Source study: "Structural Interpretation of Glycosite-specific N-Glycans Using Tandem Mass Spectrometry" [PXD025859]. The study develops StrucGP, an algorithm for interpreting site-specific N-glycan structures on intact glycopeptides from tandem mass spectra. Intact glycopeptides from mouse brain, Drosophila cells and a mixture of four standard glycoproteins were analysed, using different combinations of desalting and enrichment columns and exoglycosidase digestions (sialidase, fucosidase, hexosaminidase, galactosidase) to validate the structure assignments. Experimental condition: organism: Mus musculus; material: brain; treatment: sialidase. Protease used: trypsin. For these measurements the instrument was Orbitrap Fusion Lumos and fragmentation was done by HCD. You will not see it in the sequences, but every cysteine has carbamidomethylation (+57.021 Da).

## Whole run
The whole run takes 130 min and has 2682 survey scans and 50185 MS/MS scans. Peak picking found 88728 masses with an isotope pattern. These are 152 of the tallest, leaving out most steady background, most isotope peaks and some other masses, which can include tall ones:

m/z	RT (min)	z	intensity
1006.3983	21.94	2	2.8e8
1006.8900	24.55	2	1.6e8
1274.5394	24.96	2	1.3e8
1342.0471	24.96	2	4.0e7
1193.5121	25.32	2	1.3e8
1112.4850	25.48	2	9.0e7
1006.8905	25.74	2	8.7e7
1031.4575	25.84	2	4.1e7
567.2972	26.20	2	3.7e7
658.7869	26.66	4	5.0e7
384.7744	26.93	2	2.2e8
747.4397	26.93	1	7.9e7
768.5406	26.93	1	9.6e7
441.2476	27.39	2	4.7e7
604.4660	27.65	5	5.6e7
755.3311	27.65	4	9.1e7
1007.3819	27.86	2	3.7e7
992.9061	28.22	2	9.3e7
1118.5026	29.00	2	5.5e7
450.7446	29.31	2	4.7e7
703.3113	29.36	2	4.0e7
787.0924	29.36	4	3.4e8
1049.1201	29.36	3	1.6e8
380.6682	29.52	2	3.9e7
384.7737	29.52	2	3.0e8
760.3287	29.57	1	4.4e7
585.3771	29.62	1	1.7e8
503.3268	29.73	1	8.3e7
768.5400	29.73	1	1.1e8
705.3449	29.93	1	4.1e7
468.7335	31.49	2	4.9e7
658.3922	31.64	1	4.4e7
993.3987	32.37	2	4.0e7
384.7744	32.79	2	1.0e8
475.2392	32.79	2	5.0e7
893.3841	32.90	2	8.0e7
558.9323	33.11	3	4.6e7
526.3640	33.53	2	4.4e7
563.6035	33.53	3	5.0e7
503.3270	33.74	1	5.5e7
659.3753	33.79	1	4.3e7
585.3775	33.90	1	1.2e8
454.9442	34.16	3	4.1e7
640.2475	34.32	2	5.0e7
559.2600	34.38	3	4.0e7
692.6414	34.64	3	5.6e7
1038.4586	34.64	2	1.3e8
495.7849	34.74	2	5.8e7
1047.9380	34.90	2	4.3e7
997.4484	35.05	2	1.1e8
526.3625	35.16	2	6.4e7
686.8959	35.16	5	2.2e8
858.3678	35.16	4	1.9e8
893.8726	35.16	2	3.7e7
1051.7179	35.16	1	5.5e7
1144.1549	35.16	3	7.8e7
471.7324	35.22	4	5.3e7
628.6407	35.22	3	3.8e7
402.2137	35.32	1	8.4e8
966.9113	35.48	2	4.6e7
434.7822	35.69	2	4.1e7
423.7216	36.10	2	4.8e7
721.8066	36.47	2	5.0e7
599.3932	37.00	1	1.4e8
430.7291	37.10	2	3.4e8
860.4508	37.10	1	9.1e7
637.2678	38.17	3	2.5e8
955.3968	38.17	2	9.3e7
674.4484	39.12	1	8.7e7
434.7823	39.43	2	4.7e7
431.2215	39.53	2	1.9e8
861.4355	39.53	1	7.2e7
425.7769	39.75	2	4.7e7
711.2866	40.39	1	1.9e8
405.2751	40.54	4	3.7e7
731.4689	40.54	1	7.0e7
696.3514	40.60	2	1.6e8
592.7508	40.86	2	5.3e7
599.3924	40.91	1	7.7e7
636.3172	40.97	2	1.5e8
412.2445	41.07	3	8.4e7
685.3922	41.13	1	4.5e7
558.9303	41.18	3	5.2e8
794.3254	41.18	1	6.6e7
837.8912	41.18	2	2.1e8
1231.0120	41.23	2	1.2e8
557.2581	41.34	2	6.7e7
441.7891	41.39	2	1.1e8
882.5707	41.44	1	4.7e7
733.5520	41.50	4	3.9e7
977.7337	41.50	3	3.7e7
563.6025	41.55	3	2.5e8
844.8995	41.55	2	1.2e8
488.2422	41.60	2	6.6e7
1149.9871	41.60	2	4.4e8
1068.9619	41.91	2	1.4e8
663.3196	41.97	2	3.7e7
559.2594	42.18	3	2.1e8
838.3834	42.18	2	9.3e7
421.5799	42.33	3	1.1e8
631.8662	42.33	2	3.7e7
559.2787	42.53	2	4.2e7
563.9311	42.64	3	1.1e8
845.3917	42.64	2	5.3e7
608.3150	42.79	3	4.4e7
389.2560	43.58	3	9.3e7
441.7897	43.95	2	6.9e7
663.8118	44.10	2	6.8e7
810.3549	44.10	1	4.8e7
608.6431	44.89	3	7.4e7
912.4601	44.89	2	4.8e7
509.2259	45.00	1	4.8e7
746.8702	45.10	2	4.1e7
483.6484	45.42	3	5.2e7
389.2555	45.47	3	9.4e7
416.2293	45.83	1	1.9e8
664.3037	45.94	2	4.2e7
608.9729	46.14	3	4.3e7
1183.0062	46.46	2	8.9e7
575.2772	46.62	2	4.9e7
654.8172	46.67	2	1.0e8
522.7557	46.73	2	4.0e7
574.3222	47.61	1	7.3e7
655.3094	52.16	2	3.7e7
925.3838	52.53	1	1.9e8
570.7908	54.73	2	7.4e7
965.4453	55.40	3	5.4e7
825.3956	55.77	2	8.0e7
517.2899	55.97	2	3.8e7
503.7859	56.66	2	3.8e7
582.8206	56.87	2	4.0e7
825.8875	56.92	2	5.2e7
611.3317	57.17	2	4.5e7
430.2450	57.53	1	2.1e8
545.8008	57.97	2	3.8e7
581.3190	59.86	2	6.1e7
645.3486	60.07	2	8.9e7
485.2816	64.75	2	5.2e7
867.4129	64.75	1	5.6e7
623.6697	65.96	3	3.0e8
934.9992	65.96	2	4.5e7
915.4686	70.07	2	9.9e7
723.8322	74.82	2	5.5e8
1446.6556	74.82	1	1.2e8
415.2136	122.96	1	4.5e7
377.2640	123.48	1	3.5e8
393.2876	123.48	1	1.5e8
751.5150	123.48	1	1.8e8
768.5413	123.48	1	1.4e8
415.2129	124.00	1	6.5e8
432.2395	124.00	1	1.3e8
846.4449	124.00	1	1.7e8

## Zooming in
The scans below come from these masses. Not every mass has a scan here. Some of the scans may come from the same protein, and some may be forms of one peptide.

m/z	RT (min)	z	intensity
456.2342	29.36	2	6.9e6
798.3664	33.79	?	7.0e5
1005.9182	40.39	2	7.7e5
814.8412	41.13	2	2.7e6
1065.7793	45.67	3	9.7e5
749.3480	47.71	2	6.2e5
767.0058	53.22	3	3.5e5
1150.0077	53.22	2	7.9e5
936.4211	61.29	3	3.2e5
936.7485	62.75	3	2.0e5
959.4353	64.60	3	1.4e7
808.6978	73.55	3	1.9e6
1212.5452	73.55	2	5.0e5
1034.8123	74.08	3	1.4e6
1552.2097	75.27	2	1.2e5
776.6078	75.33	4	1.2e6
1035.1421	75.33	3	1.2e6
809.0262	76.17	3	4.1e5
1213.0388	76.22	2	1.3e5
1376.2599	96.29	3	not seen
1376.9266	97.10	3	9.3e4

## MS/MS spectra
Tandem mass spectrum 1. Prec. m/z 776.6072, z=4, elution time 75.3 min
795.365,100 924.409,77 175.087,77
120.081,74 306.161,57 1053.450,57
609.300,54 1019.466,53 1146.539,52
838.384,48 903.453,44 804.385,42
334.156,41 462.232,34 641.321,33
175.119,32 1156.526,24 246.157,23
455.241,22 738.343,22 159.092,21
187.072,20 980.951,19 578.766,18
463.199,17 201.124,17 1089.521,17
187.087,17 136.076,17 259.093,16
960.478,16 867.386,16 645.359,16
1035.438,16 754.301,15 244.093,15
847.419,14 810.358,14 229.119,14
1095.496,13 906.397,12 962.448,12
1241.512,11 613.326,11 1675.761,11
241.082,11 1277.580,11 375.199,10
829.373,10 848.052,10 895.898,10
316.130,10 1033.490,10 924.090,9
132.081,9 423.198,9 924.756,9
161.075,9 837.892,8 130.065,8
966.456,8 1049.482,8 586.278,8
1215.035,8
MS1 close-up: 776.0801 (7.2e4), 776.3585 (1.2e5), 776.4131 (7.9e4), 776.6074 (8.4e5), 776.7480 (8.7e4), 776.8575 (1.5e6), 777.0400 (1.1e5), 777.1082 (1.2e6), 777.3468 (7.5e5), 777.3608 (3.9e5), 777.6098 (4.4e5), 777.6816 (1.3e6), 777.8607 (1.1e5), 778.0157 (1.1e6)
Annotation:
  175.119 y1 +R
  645.359 y5
  847.419 y7 +SD
  962.448 y8 +D
  1019.466 y9 +G
  1156.526 y10 +H
  578.766 y10++
  1675.761 y15
  838.384 y15++
  895.898 y16++ +D
  980.951 y18++ +GI
  1049.482 y19++ +H
  1215.035 y22++ +SDE
  810.358 y22+++
  848.052 y23+++ +I
  924.090 y25+++ +EV
  334.156 b2 +FW
  463.199 b3 +E
  829.373 y15-H2O++
  306.161 a2
  423.198 internal-HGID
  120.081 imm F
  136.076 imm Y
  159.092 imm W
Putative peptide: FWEVISDEHGIDPTGTYHGDSDLQ(deam)LDR (good, 90%)

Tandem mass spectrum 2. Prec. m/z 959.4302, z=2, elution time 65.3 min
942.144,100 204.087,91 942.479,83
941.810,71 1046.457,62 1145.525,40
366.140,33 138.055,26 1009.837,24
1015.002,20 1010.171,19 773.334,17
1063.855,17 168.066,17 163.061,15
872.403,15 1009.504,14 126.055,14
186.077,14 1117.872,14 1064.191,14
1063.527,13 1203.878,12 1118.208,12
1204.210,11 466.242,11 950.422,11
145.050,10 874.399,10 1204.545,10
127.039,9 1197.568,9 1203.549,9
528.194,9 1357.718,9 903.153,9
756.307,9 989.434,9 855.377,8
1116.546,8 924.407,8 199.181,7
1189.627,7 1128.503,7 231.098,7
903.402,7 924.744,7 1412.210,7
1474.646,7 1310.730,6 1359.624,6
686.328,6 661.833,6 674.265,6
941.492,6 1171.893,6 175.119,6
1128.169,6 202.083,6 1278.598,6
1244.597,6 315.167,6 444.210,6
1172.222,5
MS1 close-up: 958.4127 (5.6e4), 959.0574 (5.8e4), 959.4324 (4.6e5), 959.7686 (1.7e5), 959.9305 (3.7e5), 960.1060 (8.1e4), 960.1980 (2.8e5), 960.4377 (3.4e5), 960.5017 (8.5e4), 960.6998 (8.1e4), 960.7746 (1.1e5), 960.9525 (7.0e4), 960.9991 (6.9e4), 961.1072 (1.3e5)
Annotation:
  175.119 y1 +R
  466.242 y3 +YQ
  686.328 y5 +GY
  989.434 y8 +DTS
  1046.457 y9 +G
  1145.525 y10 +V
  1244.597 y11 +V
  1359.624 y12 +D
  1474.646 y13 +D
  202.083 b2 +SN
  315.167 b3 +L
  444.210 b4 +E
  674.265 b6 +DD
  773.334 b7 +V
  872.403 b8 +V
  1128.503 y10-NH3
  756.307 b7-NH3
  855.377 b8-NH3
  950.422 precursor-H2O++
Putative peptide: SNLEDDVVGDTSGYYQR (firm, 99%)

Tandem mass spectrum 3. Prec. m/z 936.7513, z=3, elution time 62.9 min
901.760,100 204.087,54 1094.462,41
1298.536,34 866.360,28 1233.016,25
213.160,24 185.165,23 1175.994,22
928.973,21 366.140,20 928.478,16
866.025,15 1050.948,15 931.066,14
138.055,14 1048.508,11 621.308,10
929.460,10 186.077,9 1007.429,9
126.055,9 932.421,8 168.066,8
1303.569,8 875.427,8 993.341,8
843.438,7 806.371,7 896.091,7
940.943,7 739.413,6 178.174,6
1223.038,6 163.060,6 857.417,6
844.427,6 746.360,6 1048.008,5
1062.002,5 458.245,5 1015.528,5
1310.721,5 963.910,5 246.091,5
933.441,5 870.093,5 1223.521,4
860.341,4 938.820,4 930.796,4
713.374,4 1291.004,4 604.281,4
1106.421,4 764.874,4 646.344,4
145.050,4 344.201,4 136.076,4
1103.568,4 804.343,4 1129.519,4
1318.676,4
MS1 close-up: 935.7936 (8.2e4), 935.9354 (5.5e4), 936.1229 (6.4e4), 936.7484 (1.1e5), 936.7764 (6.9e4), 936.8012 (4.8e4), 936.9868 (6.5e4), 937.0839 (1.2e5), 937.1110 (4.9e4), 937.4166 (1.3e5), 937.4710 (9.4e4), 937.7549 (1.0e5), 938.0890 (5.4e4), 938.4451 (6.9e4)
Annotation:
  963.910 y16++
  1007.429 y17++ +S
  1050.948 y18++ +S
  1094.462 y19++ +S
  1175.994 y20++ +Y
  1233.016 y21++ +N
  1298.536 y22++ +M
  866.025 y22+++
  213.160 b2 +LV
  344.201 b3 +M
  458.245 b4 +N
  621.308 b5 +Y
  1223.521 b21++
  604.281 b5-NH3
  185.165 a2
  931.066 precursor-NH3+++
  136.076 imm Y
  866.360 y22+++ iso1
Putative peptide: LVMNYSSSSQEMGDHQ(deam)YTIICSEK (tentative, 40%); alternatively LVMNYSSSSQ(deam)EMGDHQYTIICSEK (tentative, 40%); alternatively anything else (speculative, 20%)

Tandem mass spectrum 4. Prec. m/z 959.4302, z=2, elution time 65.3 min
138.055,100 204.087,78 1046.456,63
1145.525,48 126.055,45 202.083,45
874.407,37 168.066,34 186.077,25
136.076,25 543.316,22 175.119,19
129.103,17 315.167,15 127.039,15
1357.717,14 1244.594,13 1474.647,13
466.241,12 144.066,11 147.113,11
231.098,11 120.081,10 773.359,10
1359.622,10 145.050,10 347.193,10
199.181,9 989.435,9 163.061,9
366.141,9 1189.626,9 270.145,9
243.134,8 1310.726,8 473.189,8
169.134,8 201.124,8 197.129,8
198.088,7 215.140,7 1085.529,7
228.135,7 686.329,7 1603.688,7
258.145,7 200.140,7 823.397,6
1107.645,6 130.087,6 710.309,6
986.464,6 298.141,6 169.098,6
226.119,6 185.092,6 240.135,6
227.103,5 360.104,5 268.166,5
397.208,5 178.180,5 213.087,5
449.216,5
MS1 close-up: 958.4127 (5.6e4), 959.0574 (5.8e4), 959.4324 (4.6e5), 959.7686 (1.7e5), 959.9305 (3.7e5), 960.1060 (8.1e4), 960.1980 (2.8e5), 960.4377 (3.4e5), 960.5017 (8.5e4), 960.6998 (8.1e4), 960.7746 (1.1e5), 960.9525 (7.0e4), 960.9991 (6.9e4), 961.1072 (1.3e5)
The same precursor as scan 2 and at about the same time. Shared peaks include that scan's y3, y5, y8, y9, y10, y11, y12 and y13.
Annotation:
  175.119 y1 +R
  466.241 y3 +YQ
  686.329 y5 +GY
  773.359 y6 +S
  874.407 y7 +T
  989.435 y8 +D
  1046.456 y9 +G
  1145.525 y10 +V
  1244.594 y11 +V
  1359.622 y12 +D
  1474.647 y13 +D
  1603.688 y14 +E
  202.083 b2 +SN
  315.167 b3 +L
  449.216 y3-NH3
  298.141 b3-NH3
  360.104 internal-EDD
  473.189 internal-LEDD
  136.076 imm Y
Putative peptide: SNLEDDVVGDTSGYYQR (firm, 99%)

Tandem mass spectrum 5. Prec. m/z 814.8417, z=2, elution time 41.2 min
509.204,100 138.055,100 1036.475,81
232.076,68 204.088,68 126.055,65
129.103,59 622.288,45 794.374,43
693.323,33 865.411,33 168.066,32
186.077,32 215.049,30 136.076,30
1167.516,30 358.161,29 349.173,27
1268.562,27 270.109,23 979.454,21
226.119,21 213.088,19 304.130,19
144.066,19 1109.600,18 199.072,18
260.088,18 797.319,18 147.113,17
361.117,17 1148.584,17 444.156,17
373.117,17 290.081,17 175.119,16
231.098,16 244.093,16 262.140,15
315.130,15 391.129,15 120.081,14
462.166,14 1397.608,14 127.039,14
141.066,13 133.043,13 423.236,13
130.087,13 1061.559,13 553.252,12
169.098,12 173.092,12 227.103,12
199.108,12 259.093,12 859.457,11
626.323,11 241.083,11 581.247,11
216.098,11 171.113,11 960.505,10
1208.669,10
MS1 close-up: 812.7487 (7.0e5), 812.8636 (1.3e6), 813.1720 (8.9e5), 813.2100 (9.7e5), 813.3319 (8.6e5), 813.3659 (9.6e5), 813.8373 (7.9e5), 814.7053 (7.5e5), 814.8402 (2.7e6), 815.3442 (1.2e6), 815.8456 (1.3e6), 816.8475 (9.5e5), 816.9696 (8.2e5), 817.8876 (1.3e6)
Annotation:
  147.113 y1 +K
  262.140 y2 +D
  349.173 y3 +S
  509.204 y4 +C
  622.288 y5 +I
  693.323 y6 +A
  794.374 y7 +T
  865.411 y8 +A
  979.454 y9 +N
  1036.475 y10 +G
  1167.516 y11 +M
  1268.562 y12 +T
  1397.608 y13 +E
  232.076 b2 +AC
  361.117 b3 +E
  462.166 b4 +T
  129.103 y1-H2O
  130.087 y1-NH3
  444.156 b4-H2O
  373.117 internal-CET-H2O
  391.129 internal-CET
  133.043 imm C(cam)
Putative peptide: ACETMGNATAICSDK (firm, 99%)

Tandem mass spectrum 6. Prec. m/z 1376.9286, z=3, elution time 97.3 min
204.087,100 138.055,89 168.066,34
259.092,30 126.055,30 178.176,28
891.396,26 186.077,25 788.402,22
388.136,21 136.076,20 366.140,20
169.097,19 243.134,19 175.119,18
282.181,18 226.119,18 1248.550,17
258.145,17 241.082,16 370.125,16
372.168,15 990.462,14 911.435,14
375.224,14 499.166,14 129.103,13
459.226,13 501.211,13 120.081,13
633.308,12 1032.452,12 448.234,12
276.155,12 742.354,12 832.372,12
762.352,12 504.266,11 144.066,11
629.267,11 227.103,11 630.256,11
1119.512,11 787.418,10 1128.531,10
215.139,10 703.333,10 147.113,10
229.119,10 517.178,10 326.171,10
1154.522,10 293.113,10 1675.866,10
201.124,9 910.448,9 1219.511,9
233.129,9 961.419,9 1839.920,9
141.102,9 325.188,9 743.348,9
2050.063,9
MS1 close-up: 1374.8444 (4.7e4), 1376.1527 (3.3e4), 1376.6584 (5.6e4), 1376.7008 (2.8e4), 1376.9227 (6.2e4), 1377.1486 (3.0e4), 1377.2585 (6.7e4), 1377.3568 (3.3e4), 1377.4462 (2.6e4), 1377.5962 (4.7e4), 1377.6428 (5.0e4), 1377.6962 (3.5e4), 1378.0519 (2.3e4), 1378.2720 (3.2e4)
Annotation:
  147.113 y1 +K
  276.155 y2 +E
  375.224 y3 +V
  504.266 y4 +Q(deam)
  633.308 y5 +E
  762.352 y6 +E
  891.396 y7 +E
  990.462 y8 +V
  1119.512 y9 +E
  1248.550 y10 +E
  1032.452 b10
  129.103 y1-H2O
  258.145 y2-H2O
  136.076 imm Y
Putative peptide: GMQAMDGEVLLPALYEEEEEEEEEEEEVEEEQ(deam)VEK with an M+1 precursor (good, 90%)

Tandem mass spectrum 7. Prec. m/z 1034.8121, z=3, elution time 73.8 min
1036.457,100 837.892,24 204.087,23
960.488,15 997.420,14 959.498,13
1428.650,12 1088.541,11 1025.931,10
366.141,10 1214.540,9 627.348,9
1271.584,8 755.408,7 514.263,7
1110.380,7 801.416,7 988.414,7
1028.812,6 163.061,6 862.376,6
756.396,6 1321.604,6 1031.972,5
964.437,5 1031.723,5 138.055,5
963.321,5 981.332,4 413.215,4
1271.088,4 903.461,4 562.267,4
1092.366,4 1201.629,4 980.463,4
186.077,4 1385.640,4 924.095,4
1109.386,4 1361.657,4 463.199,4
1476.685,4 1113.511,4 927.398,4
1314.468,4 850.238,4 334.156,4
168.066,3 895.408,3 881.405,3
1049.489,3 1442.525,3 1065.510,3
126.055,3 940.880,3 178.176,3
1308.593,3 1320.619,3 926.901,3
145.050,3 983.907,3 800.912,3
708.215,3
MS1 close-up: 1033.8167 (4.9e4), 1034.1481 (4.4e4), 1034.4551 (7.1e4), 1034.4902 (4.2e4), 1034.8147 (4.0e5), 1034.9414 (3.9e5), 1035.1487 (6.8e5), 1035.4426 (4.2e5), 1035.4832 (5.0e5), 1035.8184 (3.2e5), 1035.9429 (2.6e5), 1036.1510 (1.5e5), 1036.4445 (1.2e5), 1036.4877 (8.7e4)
Relative to scan 1, this peptide measures about 0.99 Da lighter. Recurring here: scan 1's b2 and b3. Moved by the same mass, divided by the ion's charge: that scan's y15++ to 837.892, y16++ to 895.408, y18++ to 980.463, y22++ to 1214.540.
Annotation:
  1476.685 y13
  837.892 y15++ +PT
  895.408 y16++ +D
  980.463 y18++ +GI
  1113.511 y20++ +EH
  1214.540 y22++ +SD
  1271.088 y23++ +I
  1320.619 y24++ +V
  334.156 b2 +FW
  463.199 b3 +E
  562.267 b4 +V
  1428.650 b12
  514.263 y4-NH3
  627.348 y5-NH3
  1028.812 precursor-H2O+++
  1271.584 y23++ iso1
Putative peptide: FWEVISDEHGIDPTGTYHGDSDLQLDR (fair, 65%); alternatively FWEVISDEHGIDPTGSYHGDSDLQLER (speculative, 25%)

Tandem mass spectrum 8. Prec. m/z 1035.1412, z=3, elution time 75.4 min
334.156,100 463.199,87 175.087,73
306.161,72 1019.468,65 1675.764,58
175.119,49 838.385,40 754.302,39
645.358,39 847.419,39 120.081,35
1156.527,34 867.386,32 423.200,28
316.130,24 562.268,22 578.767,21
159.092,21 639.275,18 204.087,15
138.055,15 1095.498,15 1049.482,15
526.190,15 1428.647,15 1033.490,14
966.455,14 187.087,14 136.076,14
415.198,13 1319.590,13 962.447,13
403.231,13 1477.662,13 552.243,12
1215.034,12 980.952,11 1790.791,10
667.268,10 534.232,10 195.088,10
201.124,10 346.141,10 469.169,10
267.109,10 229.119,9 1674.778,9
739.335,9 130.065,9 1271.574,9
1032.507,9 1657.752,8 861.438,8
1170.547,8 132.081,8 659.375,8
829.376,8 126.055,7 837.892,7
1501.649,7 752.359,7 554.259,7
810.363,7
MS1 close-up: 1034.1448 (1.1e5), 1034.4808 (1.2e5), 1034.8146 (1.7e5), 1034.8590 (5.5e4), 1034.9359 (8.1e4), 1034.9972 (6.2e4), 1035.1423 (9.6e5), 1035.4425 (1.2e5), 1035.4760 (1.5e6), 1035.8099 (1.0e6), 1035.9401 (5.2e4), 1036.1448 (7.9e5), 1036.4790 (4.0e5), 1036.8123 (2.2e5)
Same neutral mass as scan 1, in a different charge state and at about the same time. Recurring here: scan 1's y9, y10, y10++, y15, y15++, y18++, y19++ and y22++.
Annotation:
  175.119 y1 +R
  403.231 y3 +LD
  645.358 y5 +LQ(deam)
  847.419 y7 +SD
  962.447 y8 +D
  1019.468 y9 +G
  1156.527 y10 +H
  578.767 y10++
  1319.590 y11 +Y
  1477.662 y13 +GT
  739.335 y13++
  1675.764 y15 +PT
  838.385 y15++
  1790.791 y16 +D
  980.952 y18++ +GI
  1049.482 y19++ +H
  1215.034 y22++ +SDE
  1271.574 y23++ +I
  334.156 b2 +FW
  463.199 b3 +E
  562.268 b4 +V
  1428.647 b12
  1657.752 y15-H2O
  829.376 y15-H2O++
  306.161 a2
  195.088 internal-HG
  201.124 internal-IS
  229.119 internal-EV
  267.109 internal-EH
  316.130 internal-WE
  415.198 internal-WEV
  423.200 internal-HGID
  469.169 internal-SDEH
  120.081 imm F
  136.076 imm Y
  159.092 imm W
Putative peptide: FWEVISDEHGIDPTGTYHGDSDLQ(deam)LDR (firm, 98%)

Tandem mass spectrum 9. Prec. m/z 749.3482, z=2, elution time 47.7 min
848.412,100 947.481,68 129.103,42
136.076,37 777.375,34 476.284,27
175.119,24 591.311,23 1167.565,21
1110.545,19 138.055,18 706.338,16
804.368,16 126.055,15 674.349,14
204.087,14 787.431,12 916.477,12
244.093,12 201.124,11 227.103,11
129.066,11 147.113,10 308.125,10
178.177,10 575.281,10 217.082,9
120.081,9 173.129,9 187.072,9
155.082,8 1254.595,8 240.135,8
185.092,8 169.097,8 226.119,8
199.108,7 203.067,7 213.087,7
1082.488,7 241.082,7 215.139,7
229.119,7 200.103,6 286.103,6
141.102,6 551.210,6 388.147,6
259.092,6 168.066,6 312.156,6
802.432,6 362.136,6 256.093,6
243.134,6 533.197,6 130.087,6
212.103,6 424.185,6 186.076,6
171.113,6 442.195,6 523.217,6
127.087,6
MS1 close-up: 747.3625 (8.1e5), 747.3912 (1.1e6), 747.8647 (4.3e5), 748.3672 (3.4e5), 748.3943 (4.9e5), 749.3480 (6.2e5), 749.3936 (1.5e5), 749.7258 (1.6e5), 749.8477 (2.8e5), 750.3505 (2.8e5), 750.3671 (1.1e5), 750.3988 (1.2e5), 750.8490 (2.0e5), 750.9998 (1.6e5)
Annotation:
  175.119 y1 +R
  476.284 y4 +TLS
  591.311 y5 +D
  706.338 y6 +D
  777.375 y7 +A
  848.412 y8 +A
  947.481 y9 +V
  1110.545 y10 +Y
  1167.565 y11 +G
  1254.595 y12 +S
  129.066 b2 +GA
  244.093 b3 +D
  388.147 b5 +SG
  551.210 b6 +Y
  575.281 y11-H2O++
  533.197 b6-H2O
  523.217 a6
  171.113 internal-VA
  173.129 internal-LS-CO
  187.072 internal-AD
  201.124 internal-LS
  203.067 internal-DS
  215.139 internal-TL
  217.082 internal-DT
  308.125 internal-SGY
  136.076 imm Y
Putative peptide: GADSGYVAADDTLSR (firm, 99%)

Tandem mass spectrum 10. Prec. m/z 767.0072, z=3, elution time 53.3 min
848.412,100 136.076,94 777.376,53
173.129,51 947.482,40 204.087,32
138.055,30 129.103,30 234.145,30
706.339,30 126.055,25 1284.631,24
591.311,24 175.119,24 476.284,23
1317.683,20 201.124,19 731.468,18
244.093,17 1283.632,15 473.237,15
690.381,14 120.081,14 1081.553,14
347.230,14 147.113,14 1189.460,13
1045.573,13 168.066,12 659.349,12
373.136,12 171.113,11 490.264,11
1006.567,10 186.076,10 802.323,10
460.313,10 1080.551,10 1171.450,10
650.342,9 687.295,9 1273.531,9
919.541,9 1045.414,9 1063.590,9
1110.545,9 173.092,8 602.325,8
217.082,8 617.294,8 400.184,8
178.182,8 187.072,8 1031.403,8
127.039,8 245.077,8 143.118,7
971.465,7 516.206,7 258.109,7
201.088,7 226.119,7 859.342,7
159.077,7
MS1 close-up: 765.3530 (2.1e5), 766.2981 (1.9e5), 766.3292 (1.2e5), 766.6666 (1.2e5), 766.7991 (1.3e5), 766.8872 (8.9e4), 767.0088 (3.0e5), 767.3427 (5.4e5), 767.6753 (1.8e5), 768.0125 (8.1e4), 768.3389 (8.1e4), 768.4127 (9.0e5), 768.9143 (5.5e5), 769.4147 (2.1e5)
Against scan 9, this peptide measures about 801.32 Da heavier. Shared peaks include scan 9's y1, y4, y5, y6, y7, y8, y9 and y10. Shifted by that mass: scan 9's b3 to 1045.414 (b11 here), b5 to 1189.460 (b13 here).
Annotation:
  175.119 y1 +R
  476.284 y4 +TLS
  591.311 y5 +D
  706.339 y6 +D
  777.376 y7 +A
  848.412 y8 +A
  947.482 y9 +V
  1110.545 y10 +Y
  400.184 b4
  687.295 b7 +SAE
  802.323 b8 +D
  859.342 b9 +G
  1045.414 b11 +AD
  1189.460 b13 +SG
  1171.450 b13-H2O
  143.118 internal-VA-CO
  159.077 internal-SA
  171.113 internal-VA
  173.092 internal-AE-CO
  173.129 internal-LS-CO
  187.072 internal-AD
  201.088 internal-AE
  201.124 internal-LS
  217.082 internal-DT
  244.093 internal-DGA
  245.077 internal-ED
  258.109 internal-AAD
  373.136 internal-AEDG
  136.076 imm Y
Putative peptide: PSNTSAEDGADSGYVAADDTLSR (firm, 99%)

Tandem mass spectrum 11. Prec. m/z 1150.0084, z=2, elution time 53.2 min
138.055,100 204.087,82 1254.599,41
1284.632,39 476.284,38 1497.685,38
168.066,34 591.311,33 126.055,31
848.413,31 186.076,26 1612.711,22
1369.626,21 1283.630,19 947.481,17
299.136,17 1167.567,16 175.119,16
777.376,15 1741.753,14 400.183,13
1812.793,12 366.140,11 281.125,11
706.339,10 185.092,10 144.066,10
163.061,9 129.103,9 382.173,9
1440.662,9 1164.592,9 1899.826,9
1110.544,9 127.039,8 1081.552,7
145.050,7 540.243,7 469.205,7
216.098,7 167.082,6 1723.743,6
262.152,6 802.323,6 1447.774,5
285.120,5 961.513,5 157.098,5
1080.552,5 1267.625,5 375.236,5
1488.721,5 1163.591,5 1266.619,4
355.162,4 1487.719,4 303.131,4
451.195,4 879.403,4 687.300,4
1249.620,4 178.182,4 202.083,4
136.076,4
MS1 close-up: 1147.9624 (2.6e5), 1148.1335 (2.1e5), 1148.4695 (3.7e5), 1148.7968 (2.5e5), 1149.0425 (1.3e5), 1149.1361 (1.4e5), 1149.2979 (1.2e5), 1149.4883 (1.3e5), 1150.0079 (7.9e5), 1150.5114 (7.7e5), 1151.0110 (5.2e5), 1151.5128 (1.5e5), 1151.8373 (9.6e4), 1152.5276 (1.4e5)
Same neutral mass as scan 10, in a different charge state and at about the same time. The peaks in common include that scan's y1, y4, y5, y6, y7, y8, y9 and y10.
Annotation:
  175.119 y1 +R
  262.152 y2 +S
  375.236 y3 +L
  476.284 y4 +T
  591.311 y5 +D
  706.339 y6 +D
  777.376 y7 +A
  848.413 y8 +A
  947.481 y9 +V
  1110.544 y10 +Y
  1167.567 y11 +G
  1254.599 y12 +S
  1369.626 y13 +D
  1440.662 y14 +A
  1497.685 y15 +G
  1612.711 y16 +D
  1741.753 y17 +E
  1812.793 y18 +A
  1899.826 y19 +S
  185.092 b2 +PS
  299.136 b3 +N
  400.183 b4 +T
  687.300 b7 +SAE
  802.323 b8 +D
  1723.743 y17-H2O
  167.082 b2-H2O
  281.125 b3-H2O
  382.173 b4-H2O
  469.205 b5-H2O
  540.243 b6-H2O
  157.098 a2
  202.083 internal-SN
  216.098 internal-NT
  285.120 internal-SNT-H2O
  303.131 internal-SNT
  136.076 imm Y
Putative peptide: PSNTSAEDGADSGYVAADDTLSR (firm, 99%)

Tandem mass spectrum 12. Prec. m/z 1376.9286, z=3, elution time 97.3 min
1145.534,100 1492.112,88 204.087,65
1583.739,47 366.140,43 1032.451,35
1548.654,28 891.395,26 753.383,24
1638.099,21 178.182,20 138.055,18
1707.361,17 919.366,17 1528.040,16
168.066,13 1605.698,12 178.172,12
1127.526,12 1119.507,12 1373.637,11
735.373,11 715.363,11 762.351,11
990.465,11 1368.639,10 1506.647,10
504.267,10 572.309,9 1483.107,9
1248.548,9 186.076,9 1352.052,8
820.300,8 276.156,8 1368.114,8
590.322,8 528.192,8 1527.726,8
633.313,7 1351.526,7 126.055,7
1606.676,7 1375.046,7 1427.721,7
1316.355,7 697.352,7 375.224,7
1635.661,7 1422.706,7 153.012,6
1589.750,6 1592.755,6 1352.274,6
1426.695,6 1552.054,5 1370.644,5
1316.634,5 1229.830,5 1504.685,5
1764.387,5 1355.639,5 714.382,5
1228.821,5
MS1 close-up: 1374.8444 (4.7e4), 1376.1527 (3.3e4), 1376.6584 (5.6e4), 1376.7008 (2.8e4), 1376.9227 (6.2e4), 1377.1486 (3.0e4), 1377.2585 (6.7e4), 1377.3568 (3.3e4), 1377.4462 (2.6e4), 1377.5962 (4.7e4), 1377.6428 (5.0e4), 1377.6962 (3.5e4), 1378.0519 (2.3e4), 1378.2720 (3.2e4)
Annotation:
  276.156 y2 +EK
  375.224 y3 +V
  504.267 y4 +Q(deam)
  633.313 y5 +E
  762.351 y6 +E
  891.395 y7 +E
  990.465 y8 +V
  1119.507 y9 +E
  1248.548 y10 +E
  1506.647 y12 +EE
  1351.526 y21++
  1492.112 y24++ +PAL
  1548.654 y25++ +L
  820.300 b8
  919.366 b9 +V
  1032.451 b10 +L
  1145.534 b11 +L
  1483.107 y24-H2O++
  1127.526 b11-H2O
Putative peptide: GMQAMDGEVLLPALYEEEEEEEEEEEEVEEEQ(deam)VEK with an M+1 precursor (good, 90%)

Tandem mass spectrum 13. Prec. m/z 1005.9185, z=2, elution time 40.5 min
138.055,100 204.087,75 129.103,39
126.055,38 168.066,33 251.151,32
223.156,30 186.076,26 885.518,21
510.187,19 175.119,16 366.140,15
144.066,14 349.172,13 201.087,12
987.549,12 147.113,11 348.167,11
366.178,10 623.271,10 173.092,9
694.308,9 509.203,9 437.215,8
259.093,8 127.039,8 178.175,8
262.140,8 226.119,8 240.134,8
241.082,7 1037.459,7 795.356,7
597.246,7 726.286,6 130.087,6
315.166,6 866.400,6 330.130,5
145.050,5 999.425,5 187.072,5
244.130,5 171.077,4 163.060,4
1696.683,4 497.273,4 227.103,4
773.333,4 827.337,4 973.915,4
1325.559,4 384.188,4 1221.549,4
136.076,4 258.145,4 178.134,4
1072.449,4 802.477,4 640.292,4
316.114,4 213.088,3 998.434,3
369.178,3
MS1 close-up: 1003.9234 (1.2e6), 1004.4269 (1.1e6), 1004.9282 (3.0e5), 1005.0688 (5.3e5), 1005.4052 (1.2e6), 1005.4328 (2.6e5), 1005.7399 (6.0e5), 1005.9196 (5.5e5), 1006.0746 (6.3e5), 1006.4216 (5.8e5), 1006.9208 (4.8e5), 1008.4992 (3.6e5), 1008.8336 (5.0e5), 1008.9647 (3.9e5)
Annotation: no ion series assigned
Putative peptide: not identified

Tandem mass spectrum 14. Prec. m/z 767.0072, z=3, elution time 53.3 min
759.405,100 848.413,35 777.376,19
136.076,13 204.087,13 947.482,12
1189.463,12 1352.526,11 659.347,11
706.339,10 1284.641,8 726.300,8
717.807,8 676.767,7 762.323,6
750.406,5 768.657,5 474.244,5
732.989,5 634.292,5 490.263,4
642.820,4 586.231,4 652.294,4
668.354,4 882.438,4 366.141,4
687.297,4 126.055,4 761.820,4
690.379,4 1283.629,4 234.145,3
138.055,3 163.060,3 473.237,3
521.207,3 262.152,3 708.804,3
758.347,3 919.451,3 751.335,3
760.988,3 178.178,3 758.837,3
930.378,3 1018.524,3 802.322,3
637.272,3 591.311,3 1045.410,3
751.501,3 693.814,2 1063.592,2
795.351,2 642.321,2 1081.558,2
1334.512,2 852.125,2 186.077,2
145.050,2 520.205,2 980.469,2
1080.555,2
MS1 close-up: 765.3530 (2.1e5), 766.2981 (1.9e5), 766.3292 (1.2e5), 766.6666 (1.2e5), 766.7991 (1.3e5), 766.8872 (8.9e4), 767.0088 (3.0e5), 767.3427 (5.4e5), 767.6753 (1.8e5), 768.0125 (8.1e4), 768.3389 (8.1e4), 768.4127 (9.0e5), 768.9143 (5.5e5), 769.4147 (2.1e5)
The same precursor as scan 10 and at about the same time. Shared peaks include scan 10's b8, b11, b13, y5, y6, y7, y8 and y9.
Annotation:
  262.152 y2 +SR
  591.311 y5 +DTL
  706.339 y6 +D
  777.376 y7 +A
  848.413 y8 +A
  947.482 y9 +V
  474.244 y9++
  687.297 b7
  802.322 b8 +D
  930.378 b10 +GA
  1045.410 b11 +D
  1189.463 b13 +SG
  1352.526 b14 +Y
  1334.512 b14-H2O
  136.076 imm Y
Putative peptide: PSNTSAEDGADSGYVAADDTLSR (firm, 98%)

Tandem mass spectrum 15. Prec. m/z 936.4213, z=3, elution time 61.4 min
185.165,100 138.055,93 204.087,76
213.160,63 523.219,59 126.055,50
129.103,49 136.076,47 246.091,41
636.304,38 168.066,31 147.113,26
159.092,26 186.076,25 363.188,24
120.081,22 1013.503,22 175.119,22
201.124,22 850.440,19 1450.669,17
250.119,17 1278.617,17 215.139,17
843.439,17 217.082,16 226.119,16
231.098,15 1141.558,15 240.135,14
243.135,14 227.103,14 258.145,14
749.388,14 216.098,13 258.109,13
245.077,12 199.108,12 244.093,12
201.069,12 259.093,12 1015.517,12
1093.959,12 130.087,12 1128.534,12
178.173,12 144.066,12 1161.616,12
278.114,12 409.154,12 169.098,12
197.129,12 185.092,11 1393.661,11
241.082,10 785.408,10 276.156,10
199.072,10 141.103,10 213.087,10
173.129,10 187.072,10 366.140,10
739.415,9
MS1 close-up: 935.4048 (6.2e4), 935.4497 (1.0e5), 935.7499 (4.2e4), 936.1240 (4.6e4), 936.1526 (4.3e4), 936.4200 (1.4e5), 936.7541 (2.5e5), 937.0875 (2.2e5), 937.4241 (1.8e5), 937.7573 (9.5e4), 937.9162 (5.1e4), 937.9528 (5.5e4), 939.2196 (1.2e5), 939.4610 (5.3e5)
Annotation:
  147.113 y1 +K
  276.156 y2 +E
  363.188 y3 +S
  523.219 y4 +C
  636.304 y5 +I
  749.388 y6 +I
  850.440 y7 +T
  1013.503 y8 +Y
  1141.558 y9 +Q
  1278.617 y10 +H
  1450.669 y12 +GD
  213.160 b2 +LV
  129.103 y1-H2O
  130.087 y1-NH3
  258.145 y2-H2O
  185.165 a2
  409.154 internal-MNY
  136.076 imm Y
Putative peptide: LVMNYSSSSQEMGDHQYTIICSEK (firm, 99%)

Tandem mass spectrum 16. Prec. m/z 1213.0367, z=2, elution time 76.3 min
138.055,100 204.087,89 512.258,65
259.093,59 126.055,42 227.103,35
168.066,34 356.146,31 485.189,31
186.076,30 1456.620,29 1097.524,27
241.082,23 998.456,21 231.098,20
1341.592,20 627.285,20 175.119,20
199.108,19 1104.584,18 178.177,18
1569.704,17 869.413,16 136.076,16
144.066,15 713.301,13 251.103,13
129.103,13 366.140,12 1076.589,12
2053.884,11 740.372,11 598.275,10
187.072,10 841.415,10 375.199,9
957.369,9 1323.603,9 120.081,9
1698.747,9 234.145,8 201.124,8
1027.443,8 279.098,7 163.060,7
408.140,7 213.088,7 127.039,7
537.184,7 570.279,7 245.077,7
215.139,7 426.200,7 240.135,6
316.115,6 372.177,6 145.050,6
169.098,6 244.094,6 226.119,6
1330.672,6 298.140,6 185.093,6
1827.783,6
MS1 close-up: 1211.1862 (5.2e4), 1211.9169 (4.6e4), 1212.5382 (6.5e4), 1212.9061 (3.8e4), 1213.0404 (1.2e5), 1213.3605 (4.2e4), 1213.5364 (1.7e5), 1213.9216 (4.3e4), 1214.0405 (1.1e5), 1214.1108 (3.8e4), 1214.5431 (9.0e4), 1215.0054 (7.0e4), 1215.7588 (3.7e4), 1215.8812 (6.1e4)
Annotation:
  175.119 y1 +R
  375.199 y3 +AE
  512.258 y4 +H
  627.285 y5 +D
  740.372 y6 +I
  869.413 y7 +E
  998.456 y8 +E
  1097.524 y9 +V
  1341.592 y11 +ED
  1456.620 y12 +N(deam)
  1569.704 y13 +L
  1698.747 y14 +E
  1827.783 y15 +E
  2053.884 y17 +PE
  1027.443 y17++
  259.093 b2 +EE
  372.177 b3 +I
  598.275 b5 +PE
  241.082 b2-H2O
  231.098 a2
  570.279 a5
  356.146 internal-PEE
  485.189 internal-PEEE
  713.301 internal-PEEELN(deam)
Putative peptide: EEIPEEELN(deam)EDVEEIDHAER (firm, 99%)

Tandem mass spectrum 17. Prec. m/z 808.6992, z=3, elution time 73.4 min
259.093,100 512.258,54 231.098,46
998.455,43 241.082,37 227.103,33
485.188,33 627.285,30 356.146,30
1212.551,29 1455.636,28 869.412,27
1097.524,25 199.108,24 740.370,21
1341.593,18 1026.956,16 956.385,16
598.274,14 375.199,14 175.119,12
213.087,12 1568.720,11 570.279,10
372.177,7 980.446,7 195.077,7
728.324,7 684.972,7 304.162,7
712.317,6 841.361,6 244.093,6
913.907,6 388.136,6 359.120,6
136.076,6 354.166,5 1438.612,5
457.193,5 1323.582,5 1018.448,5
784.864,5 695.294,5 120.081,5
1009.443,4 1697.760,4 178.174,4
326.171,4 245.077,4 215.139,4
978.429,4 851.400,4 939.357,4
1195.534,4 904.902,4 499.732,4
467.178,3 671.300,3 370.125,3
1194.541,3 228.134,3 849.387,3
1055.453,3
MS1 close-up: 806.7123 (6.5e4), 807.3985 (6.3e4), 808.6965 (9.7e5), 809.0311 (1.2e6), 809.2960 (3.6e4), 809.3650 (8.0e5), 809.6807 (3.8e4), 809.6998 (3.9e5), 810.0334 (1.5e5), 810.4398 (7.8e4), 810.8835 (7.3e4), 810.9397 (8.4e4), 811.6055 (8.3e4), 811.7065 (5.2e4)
Relative to scan 16, this peptide measures about 0.98 Da lighter. Recurring here: scan 16's y3, y4, y5, y6, y7, y8, y9 and y11. Moved by the same mass, divided by the ion's charge: scan 16's y12 to 1455.636, y13 to 1568.720, y14 to 1697.760, y17++ to 1026.956.
Annotation:
  175.119 y1 +R
  304.162 y2 +E
  375.199 y3 +A
  512.258 y4 +H
  627.285 y5 +D
  740.370 y6 +I
  869.412 y7 +E
  998.455 y8 +E
  499.732 y8++
  1097.524 y9 +V
  1341.593 y11 +ED
  671.300 y11++
  1455.636 y12 +N
  728.324 y12++
  1568.720 y13 +L
  784.864 y13++
  1697.760 y14 +E
  849.387 y14++
  913.907 y15++ +E
  978.429 y16++ +E
  1026.956 y17++ +P
  684.972 y17+++
  259.093 b2 +EE
  372.177 b3 +I
  598.274 b5 +PE
  851.400 y7-H2O
  980.446 y8-H2O
  1194.541 y10-H2O
  1195.534 y10-NH3
  1323.582 y11-H2O
  1438.612 y12-NH3
  904.902 y15-H2O++
  1018.448 y17-NH3++
  241.082 b2-H2O
  354.166 b3-H2O
  231.098 a2
  570.279 a5
  199.108 internal-PE-CO
  227.103 internal-PE
  228.134 internal-LN
  244.093 internal-NE
  245.077 internal-ED
  356.146 internal-PEE
  359.120 internal-NED
  370.125 internal-EEE-H2O
  388.136 internal-EEE
  485.188 internal-PEEE
  712.317 internal-PEEELN
Putative peptide: EEIPEEELNEDVEEIDHAER (firm, 99%)

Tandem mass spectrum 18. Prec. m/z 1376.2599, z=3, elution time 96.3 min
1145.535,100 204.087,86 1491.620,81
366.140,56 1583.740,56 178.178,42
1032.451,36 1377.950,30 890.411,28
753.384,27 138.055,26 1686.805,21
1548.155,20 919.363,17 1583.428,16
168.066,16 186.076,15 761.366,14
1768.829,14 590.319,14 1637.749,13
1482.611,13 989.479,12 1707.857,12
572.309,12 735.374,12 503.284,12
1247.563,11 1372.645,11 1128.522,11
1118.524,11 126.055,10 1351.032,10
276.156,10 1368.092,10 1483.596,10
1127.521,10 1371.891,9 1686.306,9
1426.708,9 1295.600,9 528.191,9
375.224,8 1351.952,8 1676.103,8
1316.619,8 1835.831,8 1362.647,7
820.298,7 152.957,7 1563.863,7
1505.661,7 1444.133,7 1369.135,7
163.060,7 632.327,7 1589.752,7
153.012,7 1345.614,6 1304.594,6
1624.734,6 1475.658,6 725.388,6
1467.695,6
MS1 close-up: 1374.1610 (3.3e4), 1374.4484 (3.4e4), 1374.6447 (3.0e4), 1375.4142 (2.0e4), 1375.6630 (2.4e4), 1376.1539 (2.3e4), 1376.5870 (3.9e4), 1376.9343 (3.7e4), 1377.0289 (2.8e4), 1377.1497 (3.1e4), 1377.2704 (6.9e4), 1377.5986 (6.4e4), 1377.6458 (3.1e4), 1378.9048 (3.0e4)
Annotation:
  276.156 y2 +EK
  375.224 y3 +V
  503.284 y4 +Q
  632.327 y5 +E
  761.366 y6 +E
  890.411 y7 +E
  989.479 y8 +V
  1118.524 y9 +E
  1247.563 y10 +E
  1505.661 y12 +EE
  1351.032 y21++
  1491.620 y24++ +PAL
  1548.155 y25++ +L
  820.298 b8
  919.363 b9 +V
  1032.451 b10 +L
  1145.535 b11 +L
  1426.708 b14 +PAL
  1482.611 y24-H2O++
  1127.521 b11-H2O
  1128.522 b11-H2O iso1
Putative peptide: GMQAMDGEVLLPALYEEEEEEEEEEEEVEEEQVEK (good, 90%)

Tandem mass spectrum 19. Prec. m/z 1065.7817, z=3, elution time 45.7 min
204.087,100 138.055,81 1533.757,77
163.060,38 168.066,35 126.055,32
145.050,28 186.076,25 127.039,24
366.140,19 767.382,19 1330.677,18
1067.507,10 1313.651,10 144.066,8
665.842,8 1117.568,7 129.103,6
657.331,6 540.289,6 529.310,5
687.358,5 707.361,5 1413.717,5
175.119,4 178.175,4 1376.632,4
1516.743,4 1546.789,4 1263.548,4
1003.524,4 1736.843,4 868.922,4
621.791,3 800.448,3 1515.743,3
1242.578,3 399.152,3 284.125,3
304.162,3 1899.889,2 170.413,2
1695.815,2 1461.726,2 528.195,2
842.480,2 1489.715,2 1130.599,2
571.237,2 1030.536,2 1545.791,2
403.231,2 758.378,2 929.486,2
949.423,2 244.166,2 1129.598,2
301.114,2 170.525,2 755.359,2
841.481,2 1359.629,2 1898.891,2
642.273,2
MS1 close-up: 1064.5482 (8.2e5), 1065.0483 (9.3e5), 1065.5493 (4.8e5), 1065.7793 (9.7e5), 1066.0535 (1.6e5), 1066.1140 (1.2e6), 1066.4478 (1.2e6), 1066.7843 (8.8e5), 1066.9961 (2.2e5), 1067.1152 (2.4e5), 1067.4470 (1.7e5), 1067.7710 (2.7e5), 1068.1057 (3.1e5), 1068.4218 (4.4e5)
Annotation:
  175.119 y1 +R
  304.162 y2 +E
  403.231 y3 +V
  540.289 y4 +H
  687.358 y5 +F
  800.448 y6 +L
  929.486 y7 +E
  1030.536 y8 +T
  1117.568 y9 +S
  284.125 b3-NH3
  138.055 ox HexNAc fragment
  144.066 ox HexNAc fragment
  168.066 ox HexNAc-2H2O
  186.076 ox HexNAc-H2O
  204.087 ox HexNAc
  366.140 ox HexHexNAc
  528.195 ox Hex2HexNAc
  665.842 Y0++
  767.382 Y1++
  868.922 Y2++
  1330.677 Y0
  1533.757 Y1
  1736.843 Y2
  1898.891 Y3
  1899.889 Y3 iso1
Putative peptide: VN(HexNAc2Hex9)STELFHVER (good, 90%)

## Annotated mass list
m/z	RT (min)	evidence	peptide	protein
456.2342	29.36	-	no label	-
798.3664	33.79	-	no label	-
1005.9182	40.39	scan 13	no label	-
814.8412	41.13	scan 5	ACETMGNATAICSDK	Atp2b2 (or a close relative)
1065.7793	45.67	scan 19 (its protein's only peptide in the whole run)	VN(HexNAc2Hex9)STELFHVER	Megf8 (rests on one peptide)
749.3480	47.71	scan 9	GADSGYVAADDTLSR	Snph
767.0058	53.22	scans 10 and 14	PSNTSAEDGADSGYVAADDTLSR	Snph
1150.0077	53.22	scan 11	PSNTSAEDGADSGYVAADDTLSR	Snph
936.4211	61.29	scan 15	LVMNYSSSSQEMGDHQYTIICSEK	Stxbp5l
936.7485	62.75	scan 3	LVMNYSSSSQEMGDHQ(deam)YTIICSEK (only a guess)	Stxbp5l, if the peptide is right
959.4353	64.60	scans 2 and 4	SNLEDDVVGDTSGYYQR	Anxa5
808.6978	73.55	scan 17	EEIPEEELNEDVEEIDHAER	Atp2b2
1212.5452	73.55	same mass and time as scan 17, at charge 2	EEIPEEELNEDVEEIDHAER	Atp2b2
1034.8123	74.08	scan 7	FWEVISDEHGIDPTGTYHGDSDLQLDR (uncertain)	Tubb5, if the peptide is right
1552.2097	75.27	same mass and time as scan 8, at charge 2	FWEVISDEHGIDPTGTYHGDSDLQ(deam)LDR	Tubb5
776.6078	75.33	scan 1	FWEVISDEHGIDPTGTYHGDSDLQ(deam)LDR	Tubb5
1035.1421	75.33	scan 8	FWEVISDEHGIDPTGTYHGDSDLQ(deam)LDR	Tubb5
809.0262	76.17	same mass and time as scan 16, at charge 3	EEIPEEELN(deam)EDVEEIDHAER	Atp2b2
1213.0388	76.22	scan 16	EEIPEEELN(deam)EDVEEIDHAER	Atp2b2
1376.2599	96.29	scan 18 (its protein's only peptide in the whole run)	GMQAMDGEVLLPALYEEEEEEEEEEEEVEEEQVEK	Ccdc136 (rests on one peptide)
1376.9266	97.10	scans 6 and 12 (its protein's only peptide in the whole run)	GMQAMDGEVLLPALYEEEEEEEEEEEEVEEEQ(deam)VEK with an M+1 precursor	Ccdc136 (rests on one peptide)

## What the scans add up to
- Scans 5, 16 and 17: 2 peptides of Plasma membrane calcium-transporting ATPase 2 (Atp2b2, Q9R0K7). These scans cover residues 441-455 and 1057-1076 of its 1198 residues. 1 of the peptides could also come from a close relative.
- Scans 9, 10, 11 and 14: 2 peptides of Syntaphilin (Snph, Q80U23). These scans cover residues 232-254 of its 495 residues.